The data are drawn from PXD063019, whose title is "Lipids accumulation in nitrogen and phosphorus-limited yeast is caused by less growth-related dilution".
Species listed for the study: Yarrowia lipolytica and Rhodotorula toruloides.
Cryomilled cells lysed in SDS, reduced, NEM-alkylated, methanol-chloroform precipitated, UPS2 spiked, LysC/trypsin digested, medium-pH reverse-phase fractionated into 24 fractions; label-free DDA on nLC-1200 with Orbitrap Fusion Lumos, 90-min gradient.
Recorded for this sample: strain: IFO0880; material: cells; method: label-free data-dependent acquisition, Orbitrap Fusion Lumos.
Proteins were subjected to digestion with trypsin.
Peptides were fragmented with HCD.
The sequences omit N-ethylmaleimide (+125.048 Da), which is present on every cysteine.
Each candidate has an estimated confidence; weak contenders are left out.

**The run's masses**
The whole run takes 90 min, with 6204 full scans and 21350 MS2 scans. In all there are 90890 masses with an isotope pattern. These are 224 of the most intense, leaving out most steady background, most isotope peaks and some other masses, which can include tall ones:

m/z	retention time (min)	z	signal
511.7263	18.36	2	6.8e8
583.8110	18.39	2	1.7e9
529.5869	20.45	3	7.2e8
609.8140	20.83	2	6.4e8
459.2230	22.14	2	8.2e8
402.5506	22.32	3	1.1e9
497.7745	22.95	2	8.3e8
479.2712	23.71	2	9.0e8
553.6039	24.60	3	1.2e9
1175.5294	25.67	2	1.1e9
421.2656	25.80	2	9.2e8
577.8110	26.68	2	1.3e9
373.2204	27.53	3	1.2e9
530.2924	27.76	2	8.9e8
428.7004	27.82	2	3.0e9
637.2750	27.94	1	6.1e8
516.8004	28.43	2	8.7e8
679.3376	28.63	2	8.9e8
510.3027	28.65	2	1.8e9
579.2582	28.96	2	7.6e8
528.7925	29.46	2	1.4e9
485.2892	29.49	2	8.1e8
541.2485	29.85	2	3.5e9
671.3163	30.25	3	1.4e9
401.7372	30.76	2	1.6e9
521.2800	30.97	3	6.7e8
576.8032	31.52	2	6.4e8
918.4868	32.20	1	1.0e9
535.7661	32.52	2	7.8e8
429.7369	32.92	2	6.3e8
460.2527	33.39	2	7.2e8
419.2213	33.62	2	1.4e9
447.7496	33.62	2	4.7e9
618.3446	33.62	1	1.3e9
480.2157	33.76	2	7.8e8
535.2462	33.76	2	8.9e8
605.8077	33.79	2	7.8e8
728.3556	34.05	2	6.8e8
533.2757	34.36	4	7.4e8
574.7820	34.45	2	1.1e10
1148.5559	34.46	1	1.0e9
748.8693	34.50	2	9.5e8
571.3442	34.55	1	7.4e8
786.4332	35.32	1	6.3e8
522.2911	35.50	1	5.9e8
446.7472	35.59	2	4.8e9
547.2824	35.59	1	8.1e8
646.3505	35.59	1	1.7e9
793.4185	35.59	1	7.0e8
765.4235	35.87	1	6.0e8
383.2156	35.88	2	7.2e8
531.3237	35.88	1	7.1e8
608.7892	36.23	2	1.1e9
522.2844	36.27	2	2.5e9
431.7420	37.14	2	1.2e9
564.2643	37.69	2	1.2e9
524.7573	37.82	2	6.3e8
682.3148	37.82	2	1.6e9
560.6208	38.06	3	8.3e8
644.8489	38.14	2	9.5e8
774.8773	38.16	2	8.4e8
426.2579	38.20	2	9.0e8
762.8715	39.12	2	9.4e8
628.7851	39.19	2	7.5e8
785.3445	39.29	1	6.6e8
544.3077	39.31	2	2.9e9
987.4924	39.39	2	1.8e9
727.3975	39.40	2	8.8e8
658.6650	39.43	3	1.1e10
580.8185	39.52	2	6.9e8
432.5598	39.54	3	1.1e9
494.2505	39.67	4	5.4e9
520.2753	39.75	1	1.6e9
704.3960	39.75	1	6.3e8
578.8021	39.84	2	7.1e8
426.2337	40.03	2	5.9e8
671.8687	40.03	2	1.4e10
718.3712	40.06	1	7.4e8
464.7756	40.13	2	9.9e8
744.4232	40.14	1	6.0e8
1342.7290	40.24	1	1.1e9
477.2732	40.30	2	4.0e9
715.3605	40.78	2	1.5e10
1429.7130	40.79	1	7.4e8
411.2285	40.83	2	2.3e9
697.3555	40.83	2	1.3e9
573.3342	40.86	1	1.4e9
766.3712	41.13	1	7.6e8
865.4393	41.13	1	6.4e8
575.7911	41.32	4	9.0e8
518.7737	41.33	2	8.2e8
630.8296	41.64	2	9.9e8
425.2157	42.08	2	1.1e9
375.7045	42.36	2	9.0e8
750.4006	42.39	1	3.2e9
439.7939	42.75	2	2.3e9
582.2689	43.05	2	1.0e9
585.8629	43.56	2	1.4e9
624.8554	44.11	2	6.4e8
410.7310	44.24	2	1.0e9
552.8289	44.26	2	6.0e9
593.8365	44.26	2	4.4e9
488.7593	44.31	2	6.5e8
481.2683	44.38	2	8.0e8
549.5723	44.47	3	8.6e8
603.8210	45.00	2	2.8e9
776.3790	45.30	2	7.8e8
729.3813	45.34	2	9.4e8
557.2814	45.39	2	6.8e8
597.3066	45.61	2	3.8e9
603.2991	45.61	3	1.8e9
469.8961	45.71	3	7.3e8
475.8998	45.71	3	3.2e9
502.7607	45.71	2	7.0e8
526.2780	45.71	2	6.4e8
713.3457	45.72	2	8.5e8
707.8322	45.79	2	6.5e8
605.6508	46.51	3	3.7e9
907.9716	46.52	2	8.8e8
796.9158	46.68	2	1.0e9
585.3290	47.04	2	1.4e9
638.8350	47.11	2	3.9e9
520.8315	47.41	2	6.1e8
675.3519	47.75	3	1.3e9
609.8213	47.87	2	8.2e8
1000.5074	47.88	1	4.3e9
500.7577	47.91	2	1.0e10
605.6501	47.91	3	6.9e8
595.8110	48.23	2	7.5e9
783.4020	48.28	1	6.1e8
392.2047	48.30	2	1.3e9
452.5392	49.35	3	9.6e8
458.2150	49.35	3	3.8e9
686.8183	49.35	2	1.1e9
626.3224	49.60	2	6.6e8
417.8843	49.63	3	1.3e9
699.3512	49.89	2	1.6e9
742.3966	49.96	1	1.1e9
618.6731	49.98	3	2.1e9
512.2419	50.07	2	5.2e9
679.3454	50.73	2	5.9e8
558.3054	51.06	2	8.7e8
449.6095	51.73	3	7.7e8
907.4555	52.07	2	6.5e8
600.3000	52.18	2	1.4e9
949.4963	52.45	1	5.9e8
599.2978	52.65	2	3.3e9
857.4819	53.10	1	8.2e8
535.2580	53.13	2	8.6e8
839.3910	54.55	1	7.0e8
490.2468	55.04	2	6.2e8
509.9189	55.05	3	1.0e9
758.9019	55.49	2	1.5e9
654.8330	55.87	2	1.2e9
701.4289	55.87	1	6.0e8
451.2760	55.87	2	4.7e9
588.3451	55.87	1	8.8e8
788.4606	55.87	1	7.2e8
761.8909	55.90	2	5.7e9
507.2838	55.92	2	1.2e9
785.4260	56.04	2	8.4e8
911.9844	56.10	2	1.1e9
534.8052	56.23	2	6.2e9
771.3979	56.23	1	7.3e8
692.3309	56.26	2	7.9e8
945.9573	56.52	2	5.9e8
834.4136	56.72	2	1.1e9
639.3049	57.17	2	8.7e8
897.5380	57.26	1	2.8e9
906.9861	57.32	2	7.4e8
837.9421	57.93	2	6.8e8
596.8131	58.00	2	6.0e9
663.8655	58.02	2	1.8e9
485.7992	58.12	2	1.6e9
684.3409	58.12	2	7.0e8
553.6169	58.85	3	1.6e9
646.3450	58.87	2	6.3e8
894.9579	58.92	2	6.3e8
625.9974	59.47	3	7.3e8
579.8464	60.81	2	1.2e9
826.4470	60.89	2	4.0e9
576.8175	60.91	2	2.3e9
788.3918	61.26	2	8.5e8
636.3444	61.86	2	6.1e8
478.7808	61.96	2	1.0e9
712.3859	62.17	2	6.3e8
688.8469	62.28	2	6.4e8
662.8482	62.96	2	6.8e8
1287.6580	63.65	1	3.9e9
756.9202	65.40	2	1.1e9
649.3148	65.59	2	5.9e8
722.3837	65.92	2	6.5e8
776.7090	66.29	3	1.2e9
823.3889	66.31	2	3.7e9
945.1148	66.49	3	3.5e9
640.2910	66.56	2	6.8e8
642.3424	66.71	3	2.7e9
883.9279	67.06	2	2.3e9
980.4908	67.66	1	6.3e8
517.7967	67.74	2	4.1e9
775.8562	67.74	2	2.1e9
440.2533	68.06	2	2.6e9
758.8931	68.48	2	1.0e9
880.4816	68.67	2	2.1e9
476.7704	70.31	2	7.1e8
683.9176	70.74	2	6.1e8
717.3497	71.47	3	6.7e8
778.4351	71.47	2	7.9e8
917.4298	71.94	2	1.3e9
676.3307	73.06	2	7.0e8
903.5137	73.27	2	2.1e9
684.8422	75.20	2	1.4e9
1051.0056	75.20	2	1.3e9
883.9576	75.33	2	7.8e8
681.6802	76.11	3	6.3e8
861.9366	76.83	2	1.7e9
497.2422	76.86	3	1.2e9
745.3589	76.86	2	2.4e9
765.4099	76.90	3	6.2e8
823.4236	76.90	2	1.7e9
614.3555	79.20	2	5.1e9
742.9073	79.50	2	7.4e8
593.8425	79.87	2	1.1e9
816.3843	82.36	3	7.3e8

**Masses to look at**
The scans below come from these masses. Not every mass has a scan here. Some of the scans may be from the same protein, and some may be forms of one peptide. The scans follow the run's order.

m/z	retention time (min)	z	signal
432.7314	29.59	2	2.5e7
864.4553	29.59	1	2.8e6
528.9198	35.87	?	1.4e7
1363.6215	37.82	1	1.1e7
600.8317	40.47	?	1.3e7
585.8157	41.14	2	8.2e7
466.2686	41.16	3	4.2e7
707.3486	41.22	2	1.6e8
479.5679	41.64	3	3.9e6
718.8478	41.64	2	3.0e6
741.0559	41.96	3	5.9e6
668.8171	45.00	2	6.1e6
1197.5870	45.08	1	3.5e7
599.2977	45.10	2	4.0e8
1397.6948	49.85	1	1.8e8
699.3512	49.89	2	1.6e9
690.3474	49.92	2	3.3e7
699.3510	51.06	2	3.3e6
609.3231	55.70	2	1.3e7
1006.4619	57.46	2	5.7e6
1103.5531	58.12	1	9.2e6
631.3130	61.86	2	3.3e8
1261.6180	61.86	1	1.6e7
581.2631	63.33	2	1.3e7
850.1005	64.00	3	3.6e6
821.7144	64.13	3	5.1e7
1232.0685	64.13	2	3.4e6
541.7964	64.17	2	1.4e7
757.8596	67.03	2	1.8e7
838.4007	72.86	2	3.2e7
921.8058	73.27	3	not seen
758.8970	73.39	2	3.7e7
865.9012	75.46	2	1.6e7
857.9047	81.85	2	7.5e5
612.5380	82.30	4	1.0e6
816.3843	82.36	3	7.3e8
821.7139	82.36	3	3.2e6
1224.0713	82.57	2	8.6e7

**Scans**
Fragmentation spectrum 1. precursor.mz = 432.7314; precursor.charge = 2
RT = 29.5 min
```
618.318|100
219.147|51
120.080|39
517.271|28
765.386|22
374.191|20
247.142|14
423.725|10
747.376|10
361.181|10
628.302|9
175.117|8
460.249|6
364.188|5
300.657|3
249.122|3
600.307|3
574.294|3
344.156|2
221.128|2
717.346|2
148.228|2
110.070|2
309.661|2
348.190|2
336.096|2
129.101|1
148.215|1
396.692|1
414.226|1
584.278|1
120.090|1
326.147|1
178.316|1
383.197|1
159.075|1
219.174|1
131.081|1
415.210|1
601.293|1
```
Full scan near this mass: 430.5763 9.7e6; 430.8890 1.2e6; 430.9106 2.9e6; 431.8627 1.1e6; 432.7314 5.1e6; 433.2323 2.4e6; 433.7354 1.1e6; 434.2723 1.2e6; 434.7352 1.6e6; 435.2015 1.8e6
Peak annotations:
imm. F 120.080
int(TG-CO) 131.081
int(TG) 159.075
y1 175.117
a2 219.147
int(FT-CO) 221.128
b2 247.142
int(FT) 249.122
y6-H2O++ 300.657
y6++ 309.661
y3-NH3 344.156
b3 348.190
y3 361.181
y7-H2O++ 374.191
y7++ 383.197
p-H2O++ 423.725
y4 460.249
y5 517.271
y6-H2O 600.307
y6-NH3 601.293
y6 618.318
y7-H2O 747.376
y7 765.386
First choice: VFTGVGER
Probability: 0.99
From: ATP synthase subunit beta (RHTO0S_15e02234g, A0A061BL56)

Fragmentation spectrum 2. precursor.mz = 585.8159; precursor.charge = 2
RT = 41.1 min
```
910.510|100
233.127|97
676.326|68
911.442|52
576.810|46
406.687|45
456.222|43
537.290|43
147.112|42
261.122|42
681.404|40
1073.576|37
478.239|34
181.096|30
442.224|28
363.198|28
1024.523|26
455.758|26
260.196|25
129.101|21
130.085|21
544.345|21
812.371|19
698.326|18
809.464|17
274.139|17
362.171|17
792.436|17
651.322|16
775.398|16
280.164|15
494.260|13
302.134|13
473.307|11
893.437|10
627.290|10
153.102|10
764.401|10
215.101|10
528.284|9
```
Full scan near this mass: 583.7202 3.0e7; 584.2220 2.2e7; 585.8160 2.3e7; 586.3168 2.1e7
Peak annotations:
y1-H2O 129.101
y1-NH3 130.085
y1 147.112
a2 233.127
y2 260.196
b2 261.122
b3 362.171
b7++ 406.687
y8++ 455.758
b8++ 456.222
y4 473.307
y9-H2O++ 528.284
y9++ 537.290
y5 544.345
p-H2O++ 576.810
b5 627.290
y6 681.404
b6 698.326
y7-NH3 792.436
y7 809.464
b7 812.371
y8 910.510
b8 911.442
b9 1024.523
y9 1073.576
First choice: PYTQHANVIK
Probability: 0.99
From: Saccharopine dehydrogenase [NADP(+), L-glutamate-forming] (FGENESH: predicted gene_9.489, A0A0K3CKT5)

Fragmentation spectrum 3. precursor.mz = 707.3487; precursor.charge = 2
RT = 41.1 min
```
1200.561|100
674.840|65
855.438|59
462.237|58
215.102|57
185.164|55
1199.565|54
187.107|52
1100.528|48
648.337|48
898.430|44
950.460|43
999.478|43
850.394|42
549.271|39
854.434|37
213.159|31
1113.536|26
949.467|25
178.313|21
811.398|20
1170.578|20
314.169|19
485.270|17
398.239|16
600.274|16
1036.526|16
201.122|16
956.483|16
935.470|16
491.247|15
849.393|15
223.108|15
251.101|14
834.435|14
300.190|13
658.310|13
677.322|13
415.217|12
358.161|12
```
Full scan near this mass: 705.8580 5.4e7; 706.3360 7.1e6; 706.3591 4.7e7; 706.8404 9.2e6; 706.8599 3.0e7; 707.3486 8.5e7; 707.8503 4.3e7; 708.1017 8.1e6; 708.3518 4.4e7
Peak annotations:
a2 187.107
b2 215.102
int(VVT) 300.190
b3 314.169
y4-CH4SO 398.239
b4 415.217
y4 462.237
y5-CH4SO 485.270
y5 549.271
y6 648.337
y7 811.398
y8-CH4SO 834.435
y8 898.430
y9 999.478
y10-CH4SO 1036.526
y10 1100.528
First choice: DVVTTSYVSPAM(+15.99)K
Probability: 0.99
From: Saccharopine dehydrogenase [NADP(+), L-glutamate-forming] (FGENESH: predicted gene_9.489, A0A0K3CKT5)

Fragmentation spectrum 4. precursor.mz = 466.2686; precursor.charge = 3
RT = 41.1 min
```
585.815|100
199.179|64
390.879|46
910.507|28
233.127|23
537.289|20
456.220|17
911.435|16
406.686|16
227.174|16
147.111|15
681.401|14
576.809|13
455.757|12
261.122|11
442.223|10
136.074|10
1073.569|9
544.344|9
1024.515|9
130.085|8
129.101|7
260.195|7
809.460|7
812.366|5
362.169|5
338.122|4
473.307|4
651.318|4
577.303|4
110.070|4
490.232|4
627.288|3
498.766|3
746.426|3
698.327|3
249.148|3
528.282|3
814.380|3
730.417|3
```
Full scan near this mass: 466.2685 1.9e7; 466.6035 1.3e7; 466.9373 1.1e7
Relative to scan 2, this peptide measures about 226.17 Da heavier. The two peak together, so the shorter may have broken off the longer in the ion source. Recurring here: scan 2's y4, y5, y6, y7, y8, y8++, y9 and y9++.
Peak annotations:
imm. H 110.070
y1-H2O 129.101
y1-NH3 130.085
imm. Y 136.074
y1 147.111
a2 199.179
b2 227.174
int(PY-CO) 233.127
y2 260.195
int(PY) 261.122
int(PYT) 362.169
y10+++ 390.879
y8++ 455.757
y4 473.307
y9-H2O++ 528.282
y9++ 537.289
y5 544.344
y10-H2O++ 576.809
y10-NH3++ 577.303
y10++ 585.815
int(PYTQH) 627.288
y6 681.401
int(PYTQHA) 698.327
y7 809.460
y8 910.507
y9 1073.569
First choice: LIPYTQHANVIK
Probability: 0.99
From: Saccharopine dehydrogenase [NADP(+), L-glutamate-forming] (FGENESH: predicted gene_9.489, A0A0K3CKT5)

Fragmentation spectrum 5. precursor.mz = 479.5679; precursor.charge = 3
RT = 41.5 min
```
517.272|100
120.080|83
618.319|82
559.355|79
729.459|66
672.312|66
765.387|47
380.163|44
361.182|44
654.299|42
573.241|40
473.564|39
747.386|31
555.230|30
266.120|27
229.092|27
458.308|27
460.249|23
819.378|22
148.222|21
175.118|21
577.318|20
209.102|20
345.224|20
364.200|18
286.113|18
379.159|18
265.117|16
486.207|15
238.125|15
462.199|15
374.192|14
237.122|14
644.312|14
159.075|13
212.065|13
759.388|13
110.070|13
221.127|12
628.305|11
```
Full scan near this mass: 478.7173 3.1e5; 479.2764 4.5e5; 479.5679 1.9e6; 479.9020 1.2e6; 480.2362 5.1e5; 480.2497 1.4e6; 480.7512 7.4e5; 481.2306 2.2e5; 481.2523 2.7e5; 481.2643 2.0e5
Relative to scan 1, the neutral mass is about 572.23 Da heavier. Shared peaks include scan 1's y1, y3, y4, y5, y6 and y7. Shifted by that mass: scan 1's b2 to 819.378 (b8 here).
Peak annotations:
imm. H 110.070
imm. F 120.080
int(TG) 159.075
y1 175.118
b2 209.102
b3 266.120
y3 361.182
y7-H2O++ 374.192
y4 460.249
p-H2O+++ 473.564
b5 486.207
y5 517.272
b6-H2O 555.230
b6 573.241
y6 618.319
a7 644.312
b7-H2O 654.299
b7 672.312
y7-H2O 747.386
y7 765.387
b8 819.378
First choice: AHGGYSVFTGVGER
Probability: 0.99
From: ATP synthase subunit beta (RHTO0S_15e02234g, A0A061BL56)

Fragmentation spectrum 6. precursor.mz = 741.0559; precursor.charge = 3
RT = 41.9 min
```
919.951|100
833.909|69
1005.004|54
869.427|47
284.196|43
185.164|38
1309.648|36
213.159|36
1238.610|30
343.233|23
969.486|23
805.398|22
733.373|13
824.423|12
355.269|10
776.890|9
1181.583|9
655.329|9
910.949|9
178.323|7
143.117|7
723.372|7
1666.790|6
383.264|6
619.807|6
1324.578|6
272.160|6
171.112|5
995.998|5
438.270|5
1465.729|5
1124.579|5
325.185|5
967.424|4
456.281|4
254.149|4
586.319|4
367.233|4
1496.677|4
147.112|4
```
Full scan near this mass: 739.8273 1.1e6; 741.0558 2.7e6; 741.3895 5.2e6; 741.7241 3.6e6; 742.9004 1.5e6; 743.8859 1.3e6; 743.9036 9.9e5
Peak annotations:
int(VA-CO) 143.117
y1 147.112
int(VA) 171.112
a2 185.164
b2 213.159
int(AVT-H2O) 254.149
int(AVT) 272.160
b3 284.196
y3 343.233
a4 355.269
b4 383.264
y5 586.319
y12++ 619.807
y13++ 655.329
y6 723.372
y15++ 733.373
y16++ 776.890
y17++ 805.398
y7 824.423
y18++ 833.909
y19++ 869.427
y20-H2O++ 910.949
y20++ 919.951
y21++ 969.486
y22-H2O++ 995.998
y22++ 1005.004
y10 1124.579
y11 1181.583
y12 1238.610
y13 1309.648
y15 1465.729
First choice: LVAVTAGGSGVAGGSNVTHQDPVK
Probability: 0.99
From: BY PROTMAP: gi|472586906|gb|EMS24405.1| survival factor 1 [Rhodosporidium toruloides NP11] gi|647394915|emb|CDR36150.1| RHTO0S01e15368g1_1 [Rhodosporidium toruloides] (FGENESH: predicted gene_1.706, A0A0K3C8N7)

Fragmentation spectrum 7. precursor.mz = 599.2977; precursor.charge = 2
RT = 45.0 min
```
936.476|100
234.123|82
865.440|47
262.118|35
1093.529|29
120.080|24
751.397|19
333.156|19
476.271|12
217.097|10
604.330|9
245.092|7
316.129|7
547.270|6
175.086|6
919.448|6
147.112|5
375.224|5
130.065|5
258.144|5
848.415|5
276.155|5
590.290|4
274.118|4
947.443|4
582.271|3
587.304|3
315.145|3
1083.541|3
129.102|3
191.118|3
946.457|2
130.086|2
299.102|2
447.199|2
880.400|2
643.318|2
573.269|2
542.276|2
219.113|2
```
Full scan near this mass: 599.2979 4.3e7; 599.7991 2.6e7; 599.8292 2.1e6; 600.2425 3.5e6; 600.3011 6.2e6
Peak annotations:
imm. F 120.080
y1-H2O 129.102
y1-NH3 130.086
y1 147.112
int(FA-CO) 191.118
int(FA) 219.113
a2 234.123
b2-NH3 245.092
y2-H2O 258.144
b2 262.118
y2 276.155
b3-H2O 315.145
b3-NH3 316.129
b3 333.156
y3 375.224
b4 447.199
y4 476.271
y9++ 542.276
y5-NH3 587.304
p-H2O++ 590.290
y5 604.330
y6 751.397
y7-NH3 848.415
y7 865.440
y8-NH3 919.448
y8 936.476
y9 1083.541
First choice: NFANFQTVEK
Probability: 0.99
From: BY PROTMAP: gi|472586906|gb|EMS24405.1| survival factor 1 [Rhodosporidium toruloides NP11] gi|647394915|emb|CDR36150.1| RHTO0S01e15368g1_1 [Rhodosporidium toruloides] (FGENESH: predicted gene_1.706, A0A0K3C8N7)

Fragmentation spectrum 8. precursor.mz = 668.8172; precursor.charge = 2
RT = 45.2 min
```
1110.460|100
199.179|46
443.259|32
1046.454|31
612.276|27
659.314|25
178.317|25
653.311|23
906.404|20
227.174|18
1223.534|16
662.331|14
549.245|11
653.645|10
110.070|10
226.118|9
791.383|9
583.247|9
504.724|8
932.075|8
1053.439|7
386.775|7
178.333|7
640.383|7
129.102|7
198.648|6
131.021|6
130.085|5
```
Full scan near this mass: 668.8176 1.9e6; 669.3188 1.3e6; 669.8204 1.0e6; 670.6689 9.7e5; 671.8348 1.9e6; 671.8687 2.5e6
Peak annotations:
y1-H2O 129.102
y1-NH3 130.085
a2 199.179
b2 227.174
y5 549.245
y11++ 612.276
y6 662.331
y7 791.383
y8 906.404
y9 1053.439
y10 1110.460
y11 1223.534
First choice: ILGM(+15.99)DELSEADK
Probability: 0.99
From: ATP synthase subunit beta (RHTO0S_15e02234g, A0A061BL56)

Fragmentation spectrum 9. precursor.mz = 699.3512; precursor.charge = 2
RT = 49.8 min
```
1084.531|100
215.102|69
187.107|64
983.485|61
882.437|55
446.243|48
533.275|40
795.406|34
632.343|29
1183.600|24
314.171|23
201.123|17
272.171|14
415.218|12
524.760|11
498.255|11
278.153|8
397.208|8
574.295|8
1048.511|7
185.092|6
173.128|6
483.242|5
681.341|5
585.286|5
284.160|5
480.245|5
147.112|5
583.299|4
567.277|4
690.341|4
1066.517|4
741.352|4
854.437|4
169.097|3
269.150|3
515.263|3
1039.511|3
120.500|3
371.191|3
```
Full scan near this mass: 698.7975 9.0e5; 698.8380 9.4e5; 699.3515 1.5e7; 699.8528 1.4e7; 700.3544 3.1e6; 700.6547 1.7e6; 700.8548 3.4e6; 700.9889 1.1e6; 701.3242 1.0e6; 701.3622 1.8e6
Compared with scan 3, this peptide measures about 16.00 Da lighter. Shared peaks include scan 3's b2, b3 and b4. Moved by the same mass: that scan's y4 to 446.243, y5 to 533.275, y6 to 632.343, y7 to 795.406, y8 to 882.437.
Peak annotations:
y1 147.112
int(PA) 169.097
int(VT-CO) 173.128
int(SP) 185.092
a2 187.107
int(VT) 201.123
b2 215.102
y2 278.153
int(VSP) 284.160
b3 314.171
b4-H2O 397.208
b4 415.218
y4 446.243
y9-H2O++ 483.242
b5-H2O 498.255
y5-H2O 515.263
y5 533.275
y11-H2O++ 583.299
b6-H2O 585.286
y6 632.343
p-H2O++ 690.341
y7 795.406
y8 882.437
y9 983.485
y10-H2O 1066.517
y10 1084.531
y11 1183.600
First choice: DVVTTSYVSPAMK
Probability: 0.99
From: Saccharopine dehydrogenase [NADP(+), L-glutamate-forming] (FGENESH: predicted gene_9.489, A0A0K3CKT5)

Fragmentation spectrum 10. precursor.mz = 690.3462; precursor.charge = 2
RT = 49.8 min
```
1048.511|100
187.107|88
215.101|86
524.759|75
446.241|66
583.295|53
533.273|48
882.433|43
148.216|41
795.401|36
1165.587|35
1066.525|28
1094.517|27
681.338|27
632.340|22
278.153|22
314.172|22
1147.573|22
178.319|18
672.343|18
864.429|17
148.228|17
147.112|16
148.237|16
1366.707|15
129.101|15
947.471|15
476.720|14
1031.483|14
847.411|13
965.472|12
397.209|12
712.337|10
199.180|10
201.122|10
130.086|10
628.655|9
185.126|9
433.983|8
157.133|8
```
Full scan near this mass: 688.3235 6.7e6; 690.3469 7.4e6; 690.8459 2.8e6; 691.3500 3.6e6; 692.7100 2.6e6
Compared with scan 9, the neutral mass is about 18.01 Da lighter. The peaks in common include that scan's b3, y1, y2, y4, y5, y6, y7 and y8. Moved by the same mass: scan 9's y9 to 965.472, y10 to 1066.525, y11 to 1165.587.
Peak annotations:
y1-H2O 129.101
y1-NH3 130.086
y1 147.112
a2 187.107
int(VT) 201.122
b2 215.101
y2 278.153
b3 314.172
b4-H2O 397.209
y4 446.241
y10-H2O++ 524.759
y5 533.273
y11++ 583.295
y6 632.340
p-H2O++ 681.338
y7 795.401
b8 847.411
y8-H2O 864.429
y8 882.433
y9-H2O 947.471
y9 965.472
y10-H2O 1048.511
y10 1066.525
y11-H2O 1147.573
y11 1165.587
First choice: DVVTT(-18.01)SYVSPAMK
Probability: 0.75
Alternatives: DVVTTS(-18.01)YVSPAMK - 0.10
From: Saccharopine dehydrogenase [NADP(+), L-glutamate-forming] (FGENESH: predicted gene_9.489, A0A0K3CKT5)

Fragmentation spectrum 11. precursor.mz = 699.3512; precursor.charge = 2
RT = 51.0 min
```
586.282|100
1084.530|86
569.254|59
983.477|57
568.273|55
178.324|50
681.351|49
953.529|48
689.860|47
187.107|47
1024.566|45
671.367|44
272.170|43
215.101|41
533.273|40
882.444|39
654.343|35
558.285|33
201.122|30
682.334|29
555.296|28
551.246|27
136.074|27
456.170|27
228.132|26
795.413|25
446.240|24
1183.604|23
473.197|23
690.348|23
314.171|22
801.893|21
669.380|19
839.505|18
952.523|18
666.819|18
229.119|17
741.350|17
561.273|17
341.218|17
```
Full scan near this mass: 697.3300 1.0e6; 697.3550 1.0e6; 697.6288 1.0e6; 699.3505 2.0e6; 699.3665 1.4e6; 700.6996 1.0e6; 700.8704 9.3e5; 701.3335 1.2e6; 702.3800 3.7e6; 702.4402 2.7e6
The same precursor as scan 9. Shared peaks include scan 9's b3, y4, y5, y7, y8, y9, y10 and y11.
Peak annotations:
imm. Y 136.074
a2 187.107
b2 215.101
b3 314.171
y4 446.240
y5 533.273
p-H2O++ 690.348
y7 795.413
y8 882.444
y9 983.477
y10 1084.530
y11 1183.604
First choice: DVVTTSYVSPAMK
Probability: 0.99
From: Saccharopine dehydrogenase [NADP(+), L-glutamate-forming] (FGENESH: predicted gene_9.489, A0A0K3CKT5)

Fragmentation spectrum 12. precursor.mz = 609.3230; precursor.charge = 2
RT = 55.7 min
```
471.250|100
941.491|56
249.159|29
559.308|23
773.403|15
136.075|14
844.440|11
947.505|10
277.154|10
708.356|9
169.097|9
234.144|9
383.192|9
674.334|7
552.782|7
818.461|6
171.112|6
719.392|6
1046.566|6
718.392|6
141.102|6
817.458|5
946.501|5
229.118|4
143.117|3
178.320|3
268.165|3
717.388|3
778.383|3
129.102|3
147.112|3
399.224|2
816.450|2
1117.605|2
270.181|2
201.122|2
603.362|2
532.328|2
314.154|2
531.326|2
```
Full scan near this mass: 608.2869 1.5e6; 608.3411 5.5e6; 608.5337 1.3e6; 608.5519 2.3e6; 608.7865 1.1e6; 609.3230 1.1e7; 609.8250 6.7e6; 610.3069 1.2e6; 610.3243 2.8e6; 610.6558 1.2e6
Peak annotations:
y1-H2O 129.102
imm. Y 136.075
int(PA-CO) 141.102
int(AV-CO) 143.117
y1 147.112
int(PA) 169.097
int(AV) 171.112
int(LD-CO) 201.122
int(LD) 229.118
y2 234.144
a2 249.159
int(PAV) 268.165
b2 277.154
int(PAVD) 383.192
y9++ 471.250
y10++ 552.782
y5 559.308
y6 674.334
y7 773.403
y8 844.440
y9 941.491
First choice: IYPAVDPLDSK
Probability: 0.99
From: ATP synthase subunit beta (RHTO0S_15e02234g, A0A061BL56)

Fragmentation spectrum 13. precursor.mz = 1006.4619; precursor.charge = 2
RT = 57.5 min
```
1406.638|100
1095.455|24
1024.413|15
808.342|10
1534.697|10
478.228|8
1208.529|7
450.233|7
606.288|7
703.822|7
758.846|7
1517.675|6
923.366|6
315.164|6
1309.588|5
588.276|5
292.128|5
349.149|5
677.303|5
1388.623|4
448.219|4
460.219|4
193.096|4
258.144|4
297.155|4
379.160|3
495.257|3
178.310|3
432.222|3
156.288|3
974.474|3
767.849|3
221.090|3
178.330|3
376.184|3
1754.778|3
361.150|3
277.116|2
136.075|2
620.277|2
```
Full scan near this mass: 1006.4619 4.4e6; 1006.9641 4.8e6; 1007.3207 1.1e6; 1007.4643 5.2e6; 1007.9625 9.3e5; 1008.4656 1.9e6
Peak annotations:
imm. Y 136.075
int(GY-CO) 193.096
int(GY) 221.090
b3 258.144
int(YQ) 292.128
b4-H2O 297.155
b4 315.164
int(GYQ) 349.149
y3 432.222
int(VGYQ) 448.219
a5 450.233
b5-H2O 460.219
b5 478.228
b6-H2O 588.276
b6 606.288
y5 620.277
y6 677.303
y13++ 703.822
y14-H2O++ 758.846
y14++ 767.849
y7 808.342
y8 923.366
y9 1024.413
y10 1095.455
y11 1208.529
y12 1309.588
y13-H2O 1388.623
y13 1406.638
y14-NH3 1517.675
y14 1534.697
y16 1754.778
First choice: SAVGYQPTLATDMGGMQER
Probability: 0.99
From: ATP synthase subunit beta (RHTO0S_15e02234g, A0A061BL56)

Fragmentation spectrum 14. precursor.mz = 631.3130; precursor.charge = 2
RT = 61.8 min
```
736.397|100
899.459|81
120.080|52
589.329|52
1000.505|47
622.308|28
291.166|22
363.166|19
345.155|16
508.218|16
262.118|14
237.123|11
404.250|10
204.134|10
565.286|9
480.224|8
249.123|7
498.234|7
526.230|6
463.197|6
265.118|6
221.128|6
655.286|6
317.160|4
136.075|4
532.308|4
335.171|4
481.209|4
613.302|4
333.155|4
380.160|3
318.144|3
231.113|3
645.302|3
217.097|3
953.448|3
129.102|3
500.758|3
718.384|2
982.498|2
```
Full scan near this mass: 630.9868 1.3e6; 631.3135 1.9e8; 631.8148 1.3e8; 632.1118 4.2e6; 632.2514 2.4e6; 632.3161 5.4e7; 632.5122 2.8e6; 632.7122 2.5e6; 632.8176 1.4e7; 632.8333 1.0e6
Peak annotations:
imm. F 120.080
y1-H2O 129.102
imm. Y 136.075
y2 204.134
int(FT-CO) 221.128
int(FT-H2O) 231.113
int(TY-CO) 237.123
int(FT) 249.123
b3 262.118
int(TY) 265.118
y3 291.166
int(FGQ) 333.155
a4 335.171
b4-H2O 345.155
b4 363.166
y4 404.250
a5 498.234
y9++ 500.758
b5-H2O 508.218
b5 526.230
y5 532.308
y10-H2O++ 565.286
y6 589.329
p-H2O++ 622.308
b6-H2O 655.286
y7-H2O 718.384
y7 736.397
y8 899.459
b9-H2O 953.448
y9-H2O 982.498
y9 1000.505
First choice: GGFTYFGQLSGK
Probability: 0.99
From: BY PROTMAP: gi|472586906|gb|EMS24405.1| survival factor 1 [Rhodosporidium toruloides NP11] gi|647394915|emb|CDR36150.1| RHTO0S01e15368g1_1 [Rhodosporidium toruloides] (FGENESH: predicted gene_1.706, A0A0K3C8N7)

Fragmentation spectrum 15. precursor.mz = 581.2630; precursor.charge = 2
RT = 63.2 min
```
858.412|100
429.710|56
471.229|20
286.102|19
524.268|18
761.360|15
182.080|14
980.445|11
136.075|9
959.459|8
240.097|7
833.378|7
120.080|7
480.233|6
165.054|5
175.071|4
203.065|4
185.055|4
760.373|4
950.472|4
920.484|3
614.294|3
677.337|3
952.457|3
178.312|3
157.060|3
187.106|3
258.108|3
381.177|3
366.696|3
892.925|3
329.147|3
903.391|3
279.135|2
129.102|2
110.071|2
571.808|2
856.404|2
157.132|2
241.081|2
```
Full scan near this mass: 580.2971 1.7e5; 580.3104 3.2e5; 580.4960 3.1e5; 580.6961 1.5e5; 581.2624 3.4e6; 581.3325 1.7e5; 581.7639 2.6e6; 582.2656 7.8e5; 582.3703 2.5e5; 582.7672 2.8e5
Peak annotations:
imm. F 120.080
imm. Y 136.075
a2 175.071
y1 182.080
b2-H2O 185.055
b2 203.065
b3-H2O 286.102
y2 329.147
y6++ 429.710
y7-H2O++ 471.229
y7++ 480.233
y4 614.294
int(PFREF) 677.337
y5 761.360
b7 833.378
y6 858.412
y7 959.459
b8 980.445
First choice: DSTPFREFY
Probability: 0.99
From: Saccharopine dehydrogenase [NADP(+), L-glutamate-forming] (FGENESH: predicted gene_9.489, A0A0K3CKT5)

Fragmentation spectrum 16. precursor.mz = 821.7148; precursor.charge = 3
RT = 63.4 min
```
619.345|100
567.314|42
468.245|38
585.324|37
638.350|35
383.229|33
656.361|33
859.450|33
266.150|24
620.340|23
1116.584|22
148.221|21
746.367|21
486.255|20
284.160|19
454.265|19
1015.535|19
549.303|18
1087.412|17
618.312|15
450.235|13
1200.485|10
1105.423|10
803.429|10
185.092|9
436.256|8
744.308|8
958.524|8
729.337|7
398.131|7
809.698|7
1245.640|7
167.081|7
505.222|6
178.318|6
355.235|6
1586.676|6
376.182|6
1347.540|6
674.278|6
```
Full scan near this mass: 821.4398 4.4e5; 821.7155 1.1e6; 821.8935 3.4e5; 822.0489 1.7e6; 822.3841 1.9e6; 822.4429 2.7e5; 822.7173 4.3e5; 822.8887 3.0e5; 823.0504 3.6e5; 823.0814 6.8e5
Peak annotations:
int(IQL) 355.235
y3 376.182
b4-H2O 398.131
y4 505.222
y5 618.312
b11++ 674.278
y6-NH3 729.337
b13-H2O++ 744.308
y6 746.367
y7 859.450
y8 958.524
y9 1015.535
b9-H2O 1087.412
b9 1105.423
y10 1116.584
b10-H2O 1200.485
y11 1245.640
b11 1347.540
b14-H2O 1586.676
First choice: EGNDLYHEM(+15.99)IETGVIQLENDK
Probability: 0.99
From: ATP synthase subunit beta (RHTO0S_15e02234g, A0A061BL56)

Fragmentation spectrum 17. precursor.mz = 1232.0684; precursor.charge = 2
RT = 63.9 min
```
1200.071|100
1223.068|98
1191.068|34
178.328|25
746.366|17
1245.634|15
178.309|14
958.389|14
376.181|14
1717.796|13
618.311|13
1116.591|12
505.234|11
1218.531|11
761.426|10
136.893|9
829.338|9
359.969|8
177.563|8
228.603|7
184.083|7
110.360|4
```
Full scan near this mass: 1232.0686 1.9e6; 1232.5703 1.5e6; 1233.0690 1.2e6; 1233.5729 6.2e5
The same neutral mass as scan 16, at another charge and at about the same time. Recurring here: scan 16's y3, y4, y5, y6, y10 and y11.
Peak annotations:
y3 376.181
y4 505.234
y5 618.311
y6 746.366
b7 829.338
b8 958.389
y10 1116.591
p-CH4SO++ 1200.071
b10 1218.531
p-H2O++ 1223.068
y11 1245.634
b15 1717.796
First choice: EGNDLYHEM(+15.99)IETGVIQLENDK
Probability: 0.90
From: ATP synthase subunit beta (RHTO0S_15e02234g, A0A061BL56)

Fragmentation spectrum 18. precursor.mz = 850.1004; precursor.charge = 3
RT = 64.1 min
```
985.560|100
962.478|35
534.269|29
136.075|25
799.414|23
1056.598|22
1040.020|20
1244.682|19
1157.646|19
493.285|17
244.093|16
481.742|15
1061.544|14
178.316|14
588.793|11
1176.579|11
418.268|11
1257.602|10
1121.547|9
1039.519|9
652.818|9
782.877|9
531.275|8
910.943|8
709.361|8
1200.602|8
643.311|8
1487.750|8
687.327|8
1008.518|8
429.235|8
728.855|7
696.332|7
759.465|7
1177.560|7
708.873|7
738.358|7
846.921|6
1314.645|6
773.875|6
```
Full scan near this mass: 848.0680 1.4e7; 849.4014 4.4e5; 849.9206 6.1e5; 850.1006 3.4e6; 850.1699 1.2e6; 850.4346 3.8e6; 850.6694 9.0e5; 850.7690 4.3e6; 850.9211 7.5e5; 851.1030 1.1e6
Peak annotations:
imm. Y 136.075
int(DQ) 244.093
y4 418.268
b9++ 481.742
y9++ 493.285
b10++ 531.275
b5 534.269
b11++ 588.793
int(PPAYVD) 643.311
b12++ 652.818
b13-H2O++ 687.327
b13++ 696.332
y7 759.465
b8 799.414
b9 962.478
y9 985.560
y10 1056.598
b10 1061.544
y11 1157.646
b11 1176.579
y12 1244.682
First choice: PIHADPPAYVDQSTAPEVLETGIK
Probability: 0.90
From: ATP synthase subunit beta (RHTO0S_15e02234g, A0A061BL56)

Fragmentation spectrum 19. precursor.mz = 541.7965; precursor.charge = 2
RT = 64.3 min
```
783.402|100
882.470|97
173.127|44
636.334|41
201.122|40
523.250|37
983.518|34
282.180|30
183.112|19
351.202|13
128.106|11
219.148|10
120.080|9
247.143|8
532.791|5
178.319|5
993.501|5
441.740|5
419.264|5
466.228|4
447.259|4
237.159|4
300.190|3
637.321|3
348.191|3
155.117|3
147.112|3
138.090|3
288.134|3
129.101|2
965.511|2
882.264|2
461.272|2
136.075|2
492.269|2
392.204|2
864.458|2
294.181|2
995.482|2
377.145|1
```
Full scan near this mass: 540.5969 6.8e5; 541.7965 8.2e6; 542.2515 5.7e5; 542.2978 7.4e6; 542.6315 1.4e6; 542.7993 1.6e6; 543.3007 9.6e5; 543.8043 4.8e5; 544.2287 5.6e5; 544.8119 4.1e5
Peak annotations:
imm. F 120.080
y1-H2O 129.101
y1 147.112
a2 173.127
b2-H2O 183.112
b2 201.122
int(VF-CO) 219.148
int(VF) 247.143
b3-H2O 282.180
y2 294.181
b3 300.190
int(TVF) 348.191
y3 351.202
int(GDGF) 377.145
y7++ 392.204
a4 419.264
y8++ 441.740
b4 447.259
int(TVFI) 461.272
y4 466.228
y5 523.250
p-H2O++ 532.791
y6 636.334
y7 783.402
y8-H2O 864.458
y8 882.470
y9-H2O 965.511
y9 983.518
First choice: VTVFIGDGFK
Probability: 0.99
From: Saccharopine dehydrogenase [NADP(+), L-glutamate-forming] (FGENESH: predicted gene_9.489, A0A0K3CKT5)

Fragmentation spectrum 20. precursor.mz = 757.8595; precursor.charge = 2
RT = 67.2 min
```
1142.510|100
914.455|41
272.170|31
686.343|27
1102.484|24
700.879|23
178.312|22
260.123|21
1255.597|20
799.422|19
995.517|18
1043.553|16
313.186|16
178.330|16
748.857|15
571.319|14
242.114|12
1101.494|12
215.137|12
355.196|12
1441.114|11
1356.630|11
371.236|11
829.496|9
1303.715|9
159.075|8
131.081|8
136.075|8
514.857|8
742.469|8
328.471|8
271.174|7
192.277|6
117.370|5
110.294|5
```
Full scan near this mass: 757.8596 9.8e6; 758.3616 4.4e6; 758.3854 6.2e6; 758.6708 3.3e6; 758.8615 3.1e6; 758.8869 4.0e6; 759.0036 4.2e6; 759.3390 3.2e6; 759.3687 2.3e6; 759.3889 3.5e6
Peak annotations:
a2 131.081
b2 159.075
int(TL) 215.137
b3-H2O 242.114
b3 260.123
y2 272.170
b4-H2O 355.196
y3 371.236
y5 571.319
y6 686.343
p-H2O++ 748.857
y7 799.422
y8 914.455
y9 1142.510
y10 1255.597
y11 1356.630
First choice: SATLCDIDEAVPR
Probability: 0.99
From: Saccharopine dehydrogenase [NADP(+), L-glutamate-forming] (FGENESH: predicted gene_9.489, A0A0K3CKT5)

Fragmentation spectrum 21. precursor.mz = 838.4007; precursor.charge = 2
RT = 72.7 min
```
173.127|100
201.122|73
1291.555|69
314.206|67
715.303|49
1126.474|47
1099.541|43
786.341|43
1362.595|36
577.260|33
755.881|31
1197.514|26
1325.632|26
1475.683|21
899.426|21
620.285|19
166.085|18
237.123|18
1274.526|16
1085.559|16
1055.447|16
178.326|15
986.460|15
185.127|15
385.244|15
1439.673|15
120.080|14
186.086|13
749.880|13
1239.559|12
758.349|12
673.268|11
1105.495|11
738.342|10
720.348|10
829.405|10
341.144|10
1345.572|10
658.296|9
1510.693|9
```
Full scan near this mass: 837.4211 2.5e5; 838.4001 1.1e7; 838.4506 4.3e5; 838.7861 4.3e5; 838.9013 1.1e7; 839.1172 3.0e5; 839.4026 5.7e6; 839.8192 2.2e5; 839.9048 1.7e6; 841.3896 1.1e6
Peak annotations:
imm. F 120.080
y1 166.085
a2 173.127
int(LA) 185.127
int(NA) 186.086
b2 201.122
y2 237.123
b3 314.206
int(PEN) 341.144
b4 385.244
y5 577.260
b13++ 720.348
y13++ 738.342
p-H2O++ 829.405
b9 986.460
b10 1099.541
y9 1105.495
y11-NH3 1274.526
y11 1291.555
b12 1325.632
y12-NH3 1345.572
y12 1362.595
b13 1439.673
y13 1475.683
b14 1510.693
First choice: SILAGEYDHLPENAF
Probability: 0.99
From: ATP synthase subunit beta (RHTO0S_15e02234g, A0A061BL56)

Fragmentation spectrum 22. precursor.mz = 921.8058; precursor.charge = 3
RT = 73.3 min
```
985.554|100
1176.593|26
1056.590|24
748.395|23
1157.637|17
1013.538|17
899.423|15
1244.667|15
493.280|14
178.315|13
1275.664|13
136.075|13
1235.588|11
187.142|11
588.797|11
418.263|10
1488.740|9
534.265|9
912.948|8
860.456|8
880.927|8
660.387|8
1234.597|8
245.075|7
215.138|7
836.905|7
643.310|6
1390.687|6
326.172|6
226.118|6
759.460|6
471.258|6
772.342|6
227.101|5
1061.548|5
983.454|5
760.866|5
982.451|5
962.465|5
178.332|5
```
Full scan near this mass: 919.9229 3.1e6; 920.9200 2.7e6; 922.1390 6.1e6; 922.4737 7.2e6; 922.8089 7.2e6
Relative to scan 18, this peptide measures about 215.12 Da heavier. Shared peaks include scan 18's y4, y7, y9, y9++, y10, y11 and y12.
Peak annotations:
imm. Y 136.075
a2 187.142
b2 215.138
int(PE) 227.101
int(DQ(+0.98)) 245.075
int(PEV) 326.172
y4 418.263
y9++ 493.280
int(PIHAD) 534.265
b11++ 588.797
int(PPAYVD) 643.310
y6 660.387
b7 748.395
y7 759.460
b17-H2O++ 880.927
y9 985.554
b10 1013.538
y10 1056.590
y11 1157.637
b11 1176.593
y12 1244.667
b12 1275.664
b13 1390.687
y14 1488.740
First choice: TLPIHADPPAYVDQ(+0.98)STAPEVLETGIK
Probability: 0.98
From: ATP synthase subunit beta (RHTO0S_15e02234g, A0A061BL56)

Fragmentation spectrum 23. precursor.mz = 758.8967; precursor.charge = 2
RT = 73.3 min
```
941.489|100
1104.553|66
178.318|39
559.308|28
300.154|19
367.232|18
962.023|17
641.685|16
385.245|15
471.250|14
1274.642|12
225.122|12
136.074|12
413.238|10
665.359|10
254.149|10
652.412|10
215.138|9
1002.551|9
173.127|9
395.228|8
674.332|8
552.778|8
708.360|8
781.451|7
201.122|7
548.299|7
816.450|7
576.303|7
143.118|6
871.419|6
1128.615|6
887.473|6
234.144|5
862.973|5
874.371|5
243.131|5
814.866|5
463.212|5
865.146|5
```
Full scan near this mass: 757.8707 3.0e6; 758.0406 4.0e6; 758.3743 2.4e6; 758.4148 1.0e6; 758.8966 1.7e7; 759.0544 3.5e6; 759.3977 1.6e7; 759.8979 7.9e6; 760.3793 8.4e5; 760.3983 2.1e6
Compared with scan 12, the neutral mass is about 299.15 Da heavier. The peaks in common include that scan's y2, y5, y6, y9, y9++ and y10++. Shifted by that mass: that scan's b2 to 576.303 (b5 here).
Peak annotations:
imm. Y 136.074
a2 215.138
b2-H2O 225.122
y2 234.144
b2 243.131
b3 300.154
a4 385.245
b4-H2O 395.228
b4 413.238
y9++ 471.250
y10++ 552.778
y5 559.308
b5 576.303
y6 674.332
y9 941.489
y10 1104.553
y12 1274.642
First choice: ELGIYPAVDPLDSK
Probability: 0.99
From: ATP synthase subunit beta (RHTO0S_15e02234g, A0A061BL56)

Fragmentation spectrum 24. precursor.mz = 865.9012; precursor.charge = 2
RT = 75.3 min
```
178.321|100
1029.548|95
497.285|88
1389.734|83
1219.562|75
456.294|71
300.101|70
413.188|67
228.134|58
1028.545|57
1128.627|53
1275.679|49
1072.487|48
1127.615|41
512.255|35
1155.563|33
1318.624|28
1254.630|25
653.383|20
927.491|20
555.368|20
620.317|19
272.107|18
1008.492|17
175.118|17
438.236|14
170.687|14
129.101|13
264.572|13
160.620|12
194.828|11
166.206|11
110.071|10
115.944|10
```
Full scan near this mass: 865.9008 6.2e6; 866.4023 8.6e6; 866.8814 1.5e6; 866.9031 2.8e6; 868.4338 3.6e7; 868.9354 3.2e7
Peak annotations:
y1 175.118
a2 272.107
b2 300.101
b3 413.188
y5 497.285
b4 512.255
y10-CH4SO 1008.492
y10 1072.487
y11-CH4SO 1155.563
y11 1219.562
y12-CH4SO 1254.630
y12 1318.624
First choice: CALVFGQM(+15.99)NEPPGAR
Probability: 0.90
From: ATP synthase subunit beta (RHTO0S_15e02234g, A0A061BL56)

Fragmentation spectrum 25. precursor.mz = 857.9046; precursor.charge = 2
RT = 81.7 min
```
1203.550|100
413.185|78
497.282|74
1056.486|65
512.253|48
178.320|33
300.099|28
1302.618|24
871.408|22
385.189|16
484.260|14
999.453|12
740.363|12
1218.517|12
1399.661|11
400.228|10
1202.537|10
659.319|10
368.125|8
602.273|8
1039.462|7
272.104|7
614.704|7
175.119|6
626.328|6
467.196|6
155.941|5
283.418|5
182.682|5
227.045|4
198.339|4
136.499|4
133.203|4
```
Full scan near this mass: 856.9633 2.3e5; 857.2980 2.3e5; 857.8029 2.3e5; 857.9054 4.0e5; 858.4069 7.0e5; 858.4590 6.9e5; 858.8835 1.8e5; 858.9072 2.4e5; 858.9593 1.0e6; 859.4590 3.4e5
Compared with scan 24, the neutral mass is about 15.99 Da lighter. Recurring here: that scan's b2, b3, b4, y1 and y5. Shifted by that mass: that scan's y10 to 1056.486, y11 to 1203.550, y12 to 1302.618.
Peak annotations:
y1 175.119
a2 272.104
b2 300.099
a3 385.189
y4 400.228
b3 413.185
a4 484.260
y5 497.282
b4 512.253
y11++ 602.273
y6 626.328
b5 659.319
y7 740.363
y8 871.408
y9 999.453
y10-NH3 1039.462
y10 1056.486
y11 1203.550
b10 1218.517
y12 1302.618
First choice: CALVFGQMNEPPGAR
Probability: 0.99
From: ATP synthase subunit beta (RHTO0S_15e02234g, A0A061BL56)

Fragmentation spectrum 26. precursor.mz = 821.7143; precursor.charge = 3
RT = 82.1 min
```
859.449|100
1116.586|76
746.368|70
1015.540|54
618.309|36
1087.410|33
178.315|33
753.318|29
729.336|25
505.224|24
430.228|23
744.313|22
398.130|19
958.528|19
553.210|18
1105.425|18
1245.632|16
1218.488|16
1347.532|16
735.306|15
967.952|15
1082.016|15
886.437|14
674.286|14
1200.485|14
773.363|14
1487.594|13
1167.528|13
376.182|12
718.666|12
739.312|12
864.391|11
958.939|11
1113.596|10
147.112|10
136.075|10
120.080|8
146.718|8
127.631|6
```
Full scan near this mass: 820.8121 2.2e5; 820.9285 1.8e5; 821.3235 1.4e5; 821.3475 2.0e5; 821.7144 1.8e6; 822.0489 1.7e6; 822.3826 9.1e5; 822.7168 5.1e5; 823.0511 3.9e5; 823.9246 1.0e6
The same neutral mass as scan 17, in a different charge state, but 18 min later. The peaks in common include scan 17's y3, y4, y5, y6, y10 and y11.
Peak annotations:
imm. Y 136.075
y1 147.112
y3 376.182
b4-H2O 398.130
y7++ 430.228
y4 505.224
b9++ 553.210
y5 618.309
b11++ 674.286
y6-NH3 729.336
b13-H2O++ 744.313
y6 746.368
b13++ 753.318
y7 859.449
y15++ 886.437
y8 958.528
y16++ 967.952
y9 1015.540
y18++ 1082.016
b9-H2O 1087.410
b9 1105.425
y10 1116.586
b10-H2O 1200.485
y11 1245.632
b11 1347.532
b13-H2O 1487.594
First choice: EGNDLYHEM(+15.99)IETGVIQLENDK
Probability: 0.99
From: ATP synthase subunit beta (RHTO0S_15e02234g, A0A061BL56)

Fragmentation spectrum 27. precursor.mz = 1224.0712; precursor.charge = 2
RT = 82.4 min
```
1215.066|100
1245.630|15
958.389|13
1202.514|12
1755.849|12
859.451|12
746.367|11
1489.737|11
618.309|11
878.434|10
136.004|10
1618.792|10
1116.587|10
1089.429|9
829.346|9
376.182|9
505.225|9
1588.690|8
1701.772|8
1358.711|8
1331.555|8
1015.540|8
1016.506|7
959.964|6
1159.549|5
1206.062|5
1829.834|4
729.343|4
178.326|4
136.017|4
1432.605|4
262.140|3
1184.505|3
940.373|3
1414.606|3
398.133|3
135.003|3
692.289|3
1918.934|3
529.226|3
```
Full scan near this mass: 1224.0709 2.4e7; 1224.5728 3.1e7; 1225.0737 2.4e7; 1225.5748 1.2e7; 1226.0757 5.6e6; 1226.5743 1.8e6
Against scan 26, this peptide measures about 15.99 Da lighter. Recurring here: that scan's y3, y4, y5, y6, y7, y9, y10 and y11. Shifted by that mass, divided by the ion's charge: that scan's b9 to 1089.429, b11 to 1331.555, y15++ to 878.434, y16++ to 959.964.
Peak annotations:
y2 262.140
y3 376.182
b4-H2O 398.133
y4 505.225
b5 529.226
y5 618.309
b6 692.289
y6-NH3 729.343
y6 746.367
b7 829.346
y7 859.451
y15++ 878.434
b8-H2O 940.373
b8 958.389
y16++ 959.964
y9 1015.540
y17++ 1016.506
b9 1089.429
y10 1116.587
y20++ 1159.549
b10-H2O 1184.505
b10 1202.514
p-H2O++ 1215.066
y11 1245.630
b11 1331.555
y12 1358.711
b12 1432.605
b14 1588.690
y14 1618.792
b15 1701.772
y15 1755.849
b16 1829.834
y16 1918.934
First choice: EGNDLYHEMIETGVIQLENDK
Probability: 0.99
From: ATP synthase subunit beta (RHTO0S_15e02234g, A0A061BL56)

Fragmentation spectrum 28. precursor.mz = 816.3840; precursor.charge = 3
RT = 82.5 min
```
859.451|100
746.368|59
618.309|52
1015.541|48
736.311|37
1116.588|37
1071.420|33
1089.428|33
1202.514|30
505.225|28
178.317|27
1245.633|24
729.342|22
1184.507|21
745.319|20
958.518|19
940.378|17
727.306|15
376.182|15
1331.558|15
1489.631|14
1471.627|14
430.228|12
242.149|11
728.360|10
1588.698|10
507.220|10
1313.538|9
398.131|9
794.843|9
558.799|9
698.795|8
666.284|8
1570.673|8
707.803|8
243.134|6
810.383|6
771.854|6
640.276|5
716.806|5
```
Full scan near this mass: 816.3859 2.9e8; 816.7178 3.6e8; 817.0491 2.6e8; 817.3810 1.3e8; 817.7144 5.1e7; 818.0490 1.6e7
Same neutral mass as scan 27, in a different charge state and at about the same time. Shared peaks include that scan's y3, y4, y5, y6, y7, y9, y10 and y11.
Peak annotations:
int(IQ) 242.149
int(IE) 243.134
y3 376.182
b4-H2O 398.131
y7++ 430.228
y4 505.225
y10++ 558.799
y5 618.309
b11++ 666.284
b12-H2O++ 707.803
b12++ 716.806
y6-H2O 728.360
y6-NH3 729.342
b13-H2O++ 736.311
b13++ 745.319
y6 746.368
b14++ 794.843
p-H2O+++ 810.383
y7 859.451
b8-H2O 940.378
y8 958.518
y9 1015.541
b9-H2O 1071.420
b9 1089.428
y10 1116.588
b10-H2O 1184.507
b10 1202.514
y11 1245.633
b11-H2O 1313.538
b11 1331.558
b13-H2O 1471.627
b13 1489.631
b14-H2O 1570.673
b14 1588.698
First choice: EGNDLYHEMIETGVIQLENDK
Probability: 0.99
From: ATP synthase subunit beta (RHTO0S_15e02234g, A0A061BL56)

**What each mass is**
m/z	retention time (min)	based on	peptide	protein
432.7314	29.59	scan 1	VFTGVGER	ATP synthase subunit beta (A0A061BL56)
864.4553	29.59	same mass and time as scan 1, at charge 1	VFTGVGER	ATP synthase subunit beta (A0A061BL56)
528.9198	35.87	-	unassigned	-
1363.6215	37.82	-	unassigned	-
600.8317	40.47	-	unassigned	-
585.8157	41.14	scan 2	PYTQHANVIK	Saccharopine dehydrogenase [NADP(+), L-glutamate-forming] (A0A0K3CKT5)
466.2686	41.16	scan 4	LIPYTQHANVIK	Saccharopine dehydrogenase [NADP(+), L-glutamate-forming] (A0A0K3CKT5)
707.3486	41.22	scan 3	DVVTTSYVSPAM(+15.99)K	Saccharopine dehydrogenase [NADP(+), L-glutamate-forming] (A0A0K3CKT5)
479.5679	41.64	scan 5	AHGGYSVFTGVGER	ATP synthase subunit beta (A0A061BL56)
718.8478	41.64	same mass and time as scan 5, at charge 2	AHGGYSVFTGVGER	ATP synthase subunit beta (A0A061BL56)
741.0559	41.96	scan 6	LVAVTAGGSGVAGGSNVTHQDPVK	BY PROTMAP: gi|472586906|gb|EMS24405.1| survival factor 1 [Rhodosporidium toruloides NP11] gi|647394915|emb|CDR36150.1| RHTO0S01e15368g1_1 [Rhodosporidium toruloides] (A0A0K3C8N7)
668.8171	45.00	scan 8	ILGM(+15.99)DELSEADK	ATP synthase subunit beta (A0A061BL56)
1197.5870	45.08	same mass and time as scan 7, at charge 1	NFANFQTVEK	BY PROTMAP: gi|472586906|gb|EMS24405.1| survival factor 1 [Rhodosporidium toruloides NP11] gi|647394915|emb|CDR36150.1| RHTO0S01e15368g1_1 [Rhodosporidium toruloides] (A0A0K3C8N7)
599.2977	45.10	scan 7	NFANFQTVEK	BY PROTMAP: gi|472586906|gb|EMS24405.1| survival factor 1 [Rhodosporidium toruloides NP11] gi|647394915|emb|CDR36150.1| RHTO0S01e15368g1_1 [Rhodosporidium toruloides] (A0A0K3C8N7)
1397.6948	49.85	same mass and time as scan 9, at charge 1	DVVTTSYVSPAMK	Saccharopine dehydrogenase [NADP(+), L-glutamate-forming] (A0A0K3CKT5)
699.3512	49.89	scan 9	DVVTTSYVSPAMK	Saccharopine dehydrogenase [NADP(+), L-glutamate-forming] (A0A0K3CKT5)
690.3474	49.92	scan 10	DVVTT(-18.01)SYVSPAMK (site uncertain)	Saccharopine dehydrogenase [NADP(+), L-glutamate-forming] (A0A0K3CKT5)
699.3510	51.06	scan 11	DVVTTSYVSPAMK	Saccharopine dehydrogenase [NADP(+), L-glutamate-forming] (A0A0K3CKT5)
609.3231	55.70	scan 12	IYPAVDPLDSK	ATP synthase subunit beta (A0A061BL56)
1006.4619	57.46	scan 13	SAVGYQPTLATDMGGMQER	ATP synthase subunit beta (A0A061BL56)
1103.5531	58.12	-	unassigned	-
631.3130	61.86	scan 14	GGFTYFGQLSGK	BY PROTMAP: gi|472586906|gb|EMS24405.1| survival factor 1 [Rhodosporidium toruloides NP11] gi|647394915|emb|CDR36150.1| RHTO0S01e15368g1_1 [Rhodosporidium toruloides] (A0A0K3C8N7)
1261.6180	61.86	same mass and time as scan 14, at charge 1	GGFTYFGQLSGK	BY PROTMAP: gi|472586906|gb|EMS24405.1| survival factor 1 [Rhodosporidium toruloides NP11] gi|647394915|emb|CDR36150.1| RHTO0S01e15368g1_1 [Rhodosporidium toruloides] (A0A0K3C8N7)
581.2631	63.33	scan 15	DSTPFREFY	Saccharopine dehydrogenase [NADP(+), L-glutamate-forming] (A0A0K3CKT5)
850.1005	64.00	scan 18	PIHADPPAYVDQSTAPEVLETGIK	ATP synthase subunit beta (A0A061BL56)
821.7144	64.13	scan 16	EGNDLYHEM(+15.99)IETGVIQLENDK	ATP synthase subunit beta (A0A061BL56)
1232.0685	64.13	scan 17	EGNDLYHEM(+15.99)IETGVIQLENDK	ATP synthase subunit beta (A0A061BL56)
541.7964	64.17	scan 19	VTVFIGDGFK	Saccharopine dehydrogenase [NADP(+), L-glutamate-forming] (A0A0K3CKT5)
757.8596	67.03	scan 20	SATLCDIDEAVPR	Saccharopine dehydrogenase [NADP(+), L-glutamate-forming] (A0A0K3CKT5)
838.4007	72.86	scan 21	SILAGEYDHLPENAF	ATP synthase subunit beta (A0A061BL56)
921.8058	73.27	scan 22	TLPIHADPPAYVDQ(+0.98)STAPEVLETGIK	ATP synthase subunit beta (A0A061BL56)
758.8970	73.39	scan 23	ELGIYPAVDPLDSK	ATP synthase subunit beta (A0A061BL56)
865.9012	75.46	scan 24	CALVFGQM(+15.99)NEPPGAR	ATP synthase subunit beta (A0A061BL56)
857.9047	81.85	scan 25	CALVFGQMNEPPGAR	ATP synthase subunit beta (A0A061BL56)
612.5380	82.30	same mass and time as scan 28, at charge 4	EGNDLYHEMIETGVIQLENDK	ATP synthase subunit beta (A0A061BL56)
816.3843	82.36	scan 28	EGNDLYHEMIETGVIQLENDK	ATP synthase subunit beta (A0A061BL56)
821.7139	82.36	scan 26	EGNDLYHEM(+15.99)IETGVIQLENDK	ATP synthase subunit beta (A0A061BL56)
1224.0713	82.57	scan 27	EGNDLYHEMIETGVIQLENDK	ATP synthase subunit beta (A0A061BL56)

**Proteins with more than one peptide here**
- Scans 1, 5, 8, 12, 13, 16, 17, 18, 21, 22, 23, 24, 25, 26, 27 and 28: 11 peptides of ATP synthase subunit beta (RHTO0S_15e02234g, A0A061BL56). These scans cover residues 171-196, 234-247, 250-270, 273-287, 335-353, 399-412, 448-459 and 501-515 of its 539 residues.
- Scans 2, 3, 4, 9, 10, 11, 15, 19 and 20: 6 peptides of Saccharopine dehydrogenase [NADP(+), L-glutamate-forming] (FGENESH: predicted gene_9.489, A0A0K3CKT5). These scans cover residues 151-163, 181-190, 411-422, 430-442 and 561-569 of its 788 residues.
- Scans 6, 7 and 14: 3 peptides of BY PROTMAP: gi|472586906|gb|EMS24405.1| survival factor 1 [Rhodosporidium toruloides NP11] gi|647394915|emb|CDR36150.1| RHTO0S01e15368g1_1 [Rhodosporidium toruloides] (FGENESH: predicted gene_1.706, A0A0K3C8N7). These scans cover residues 159-170, 235-244 and 279-302 of its 424 residues.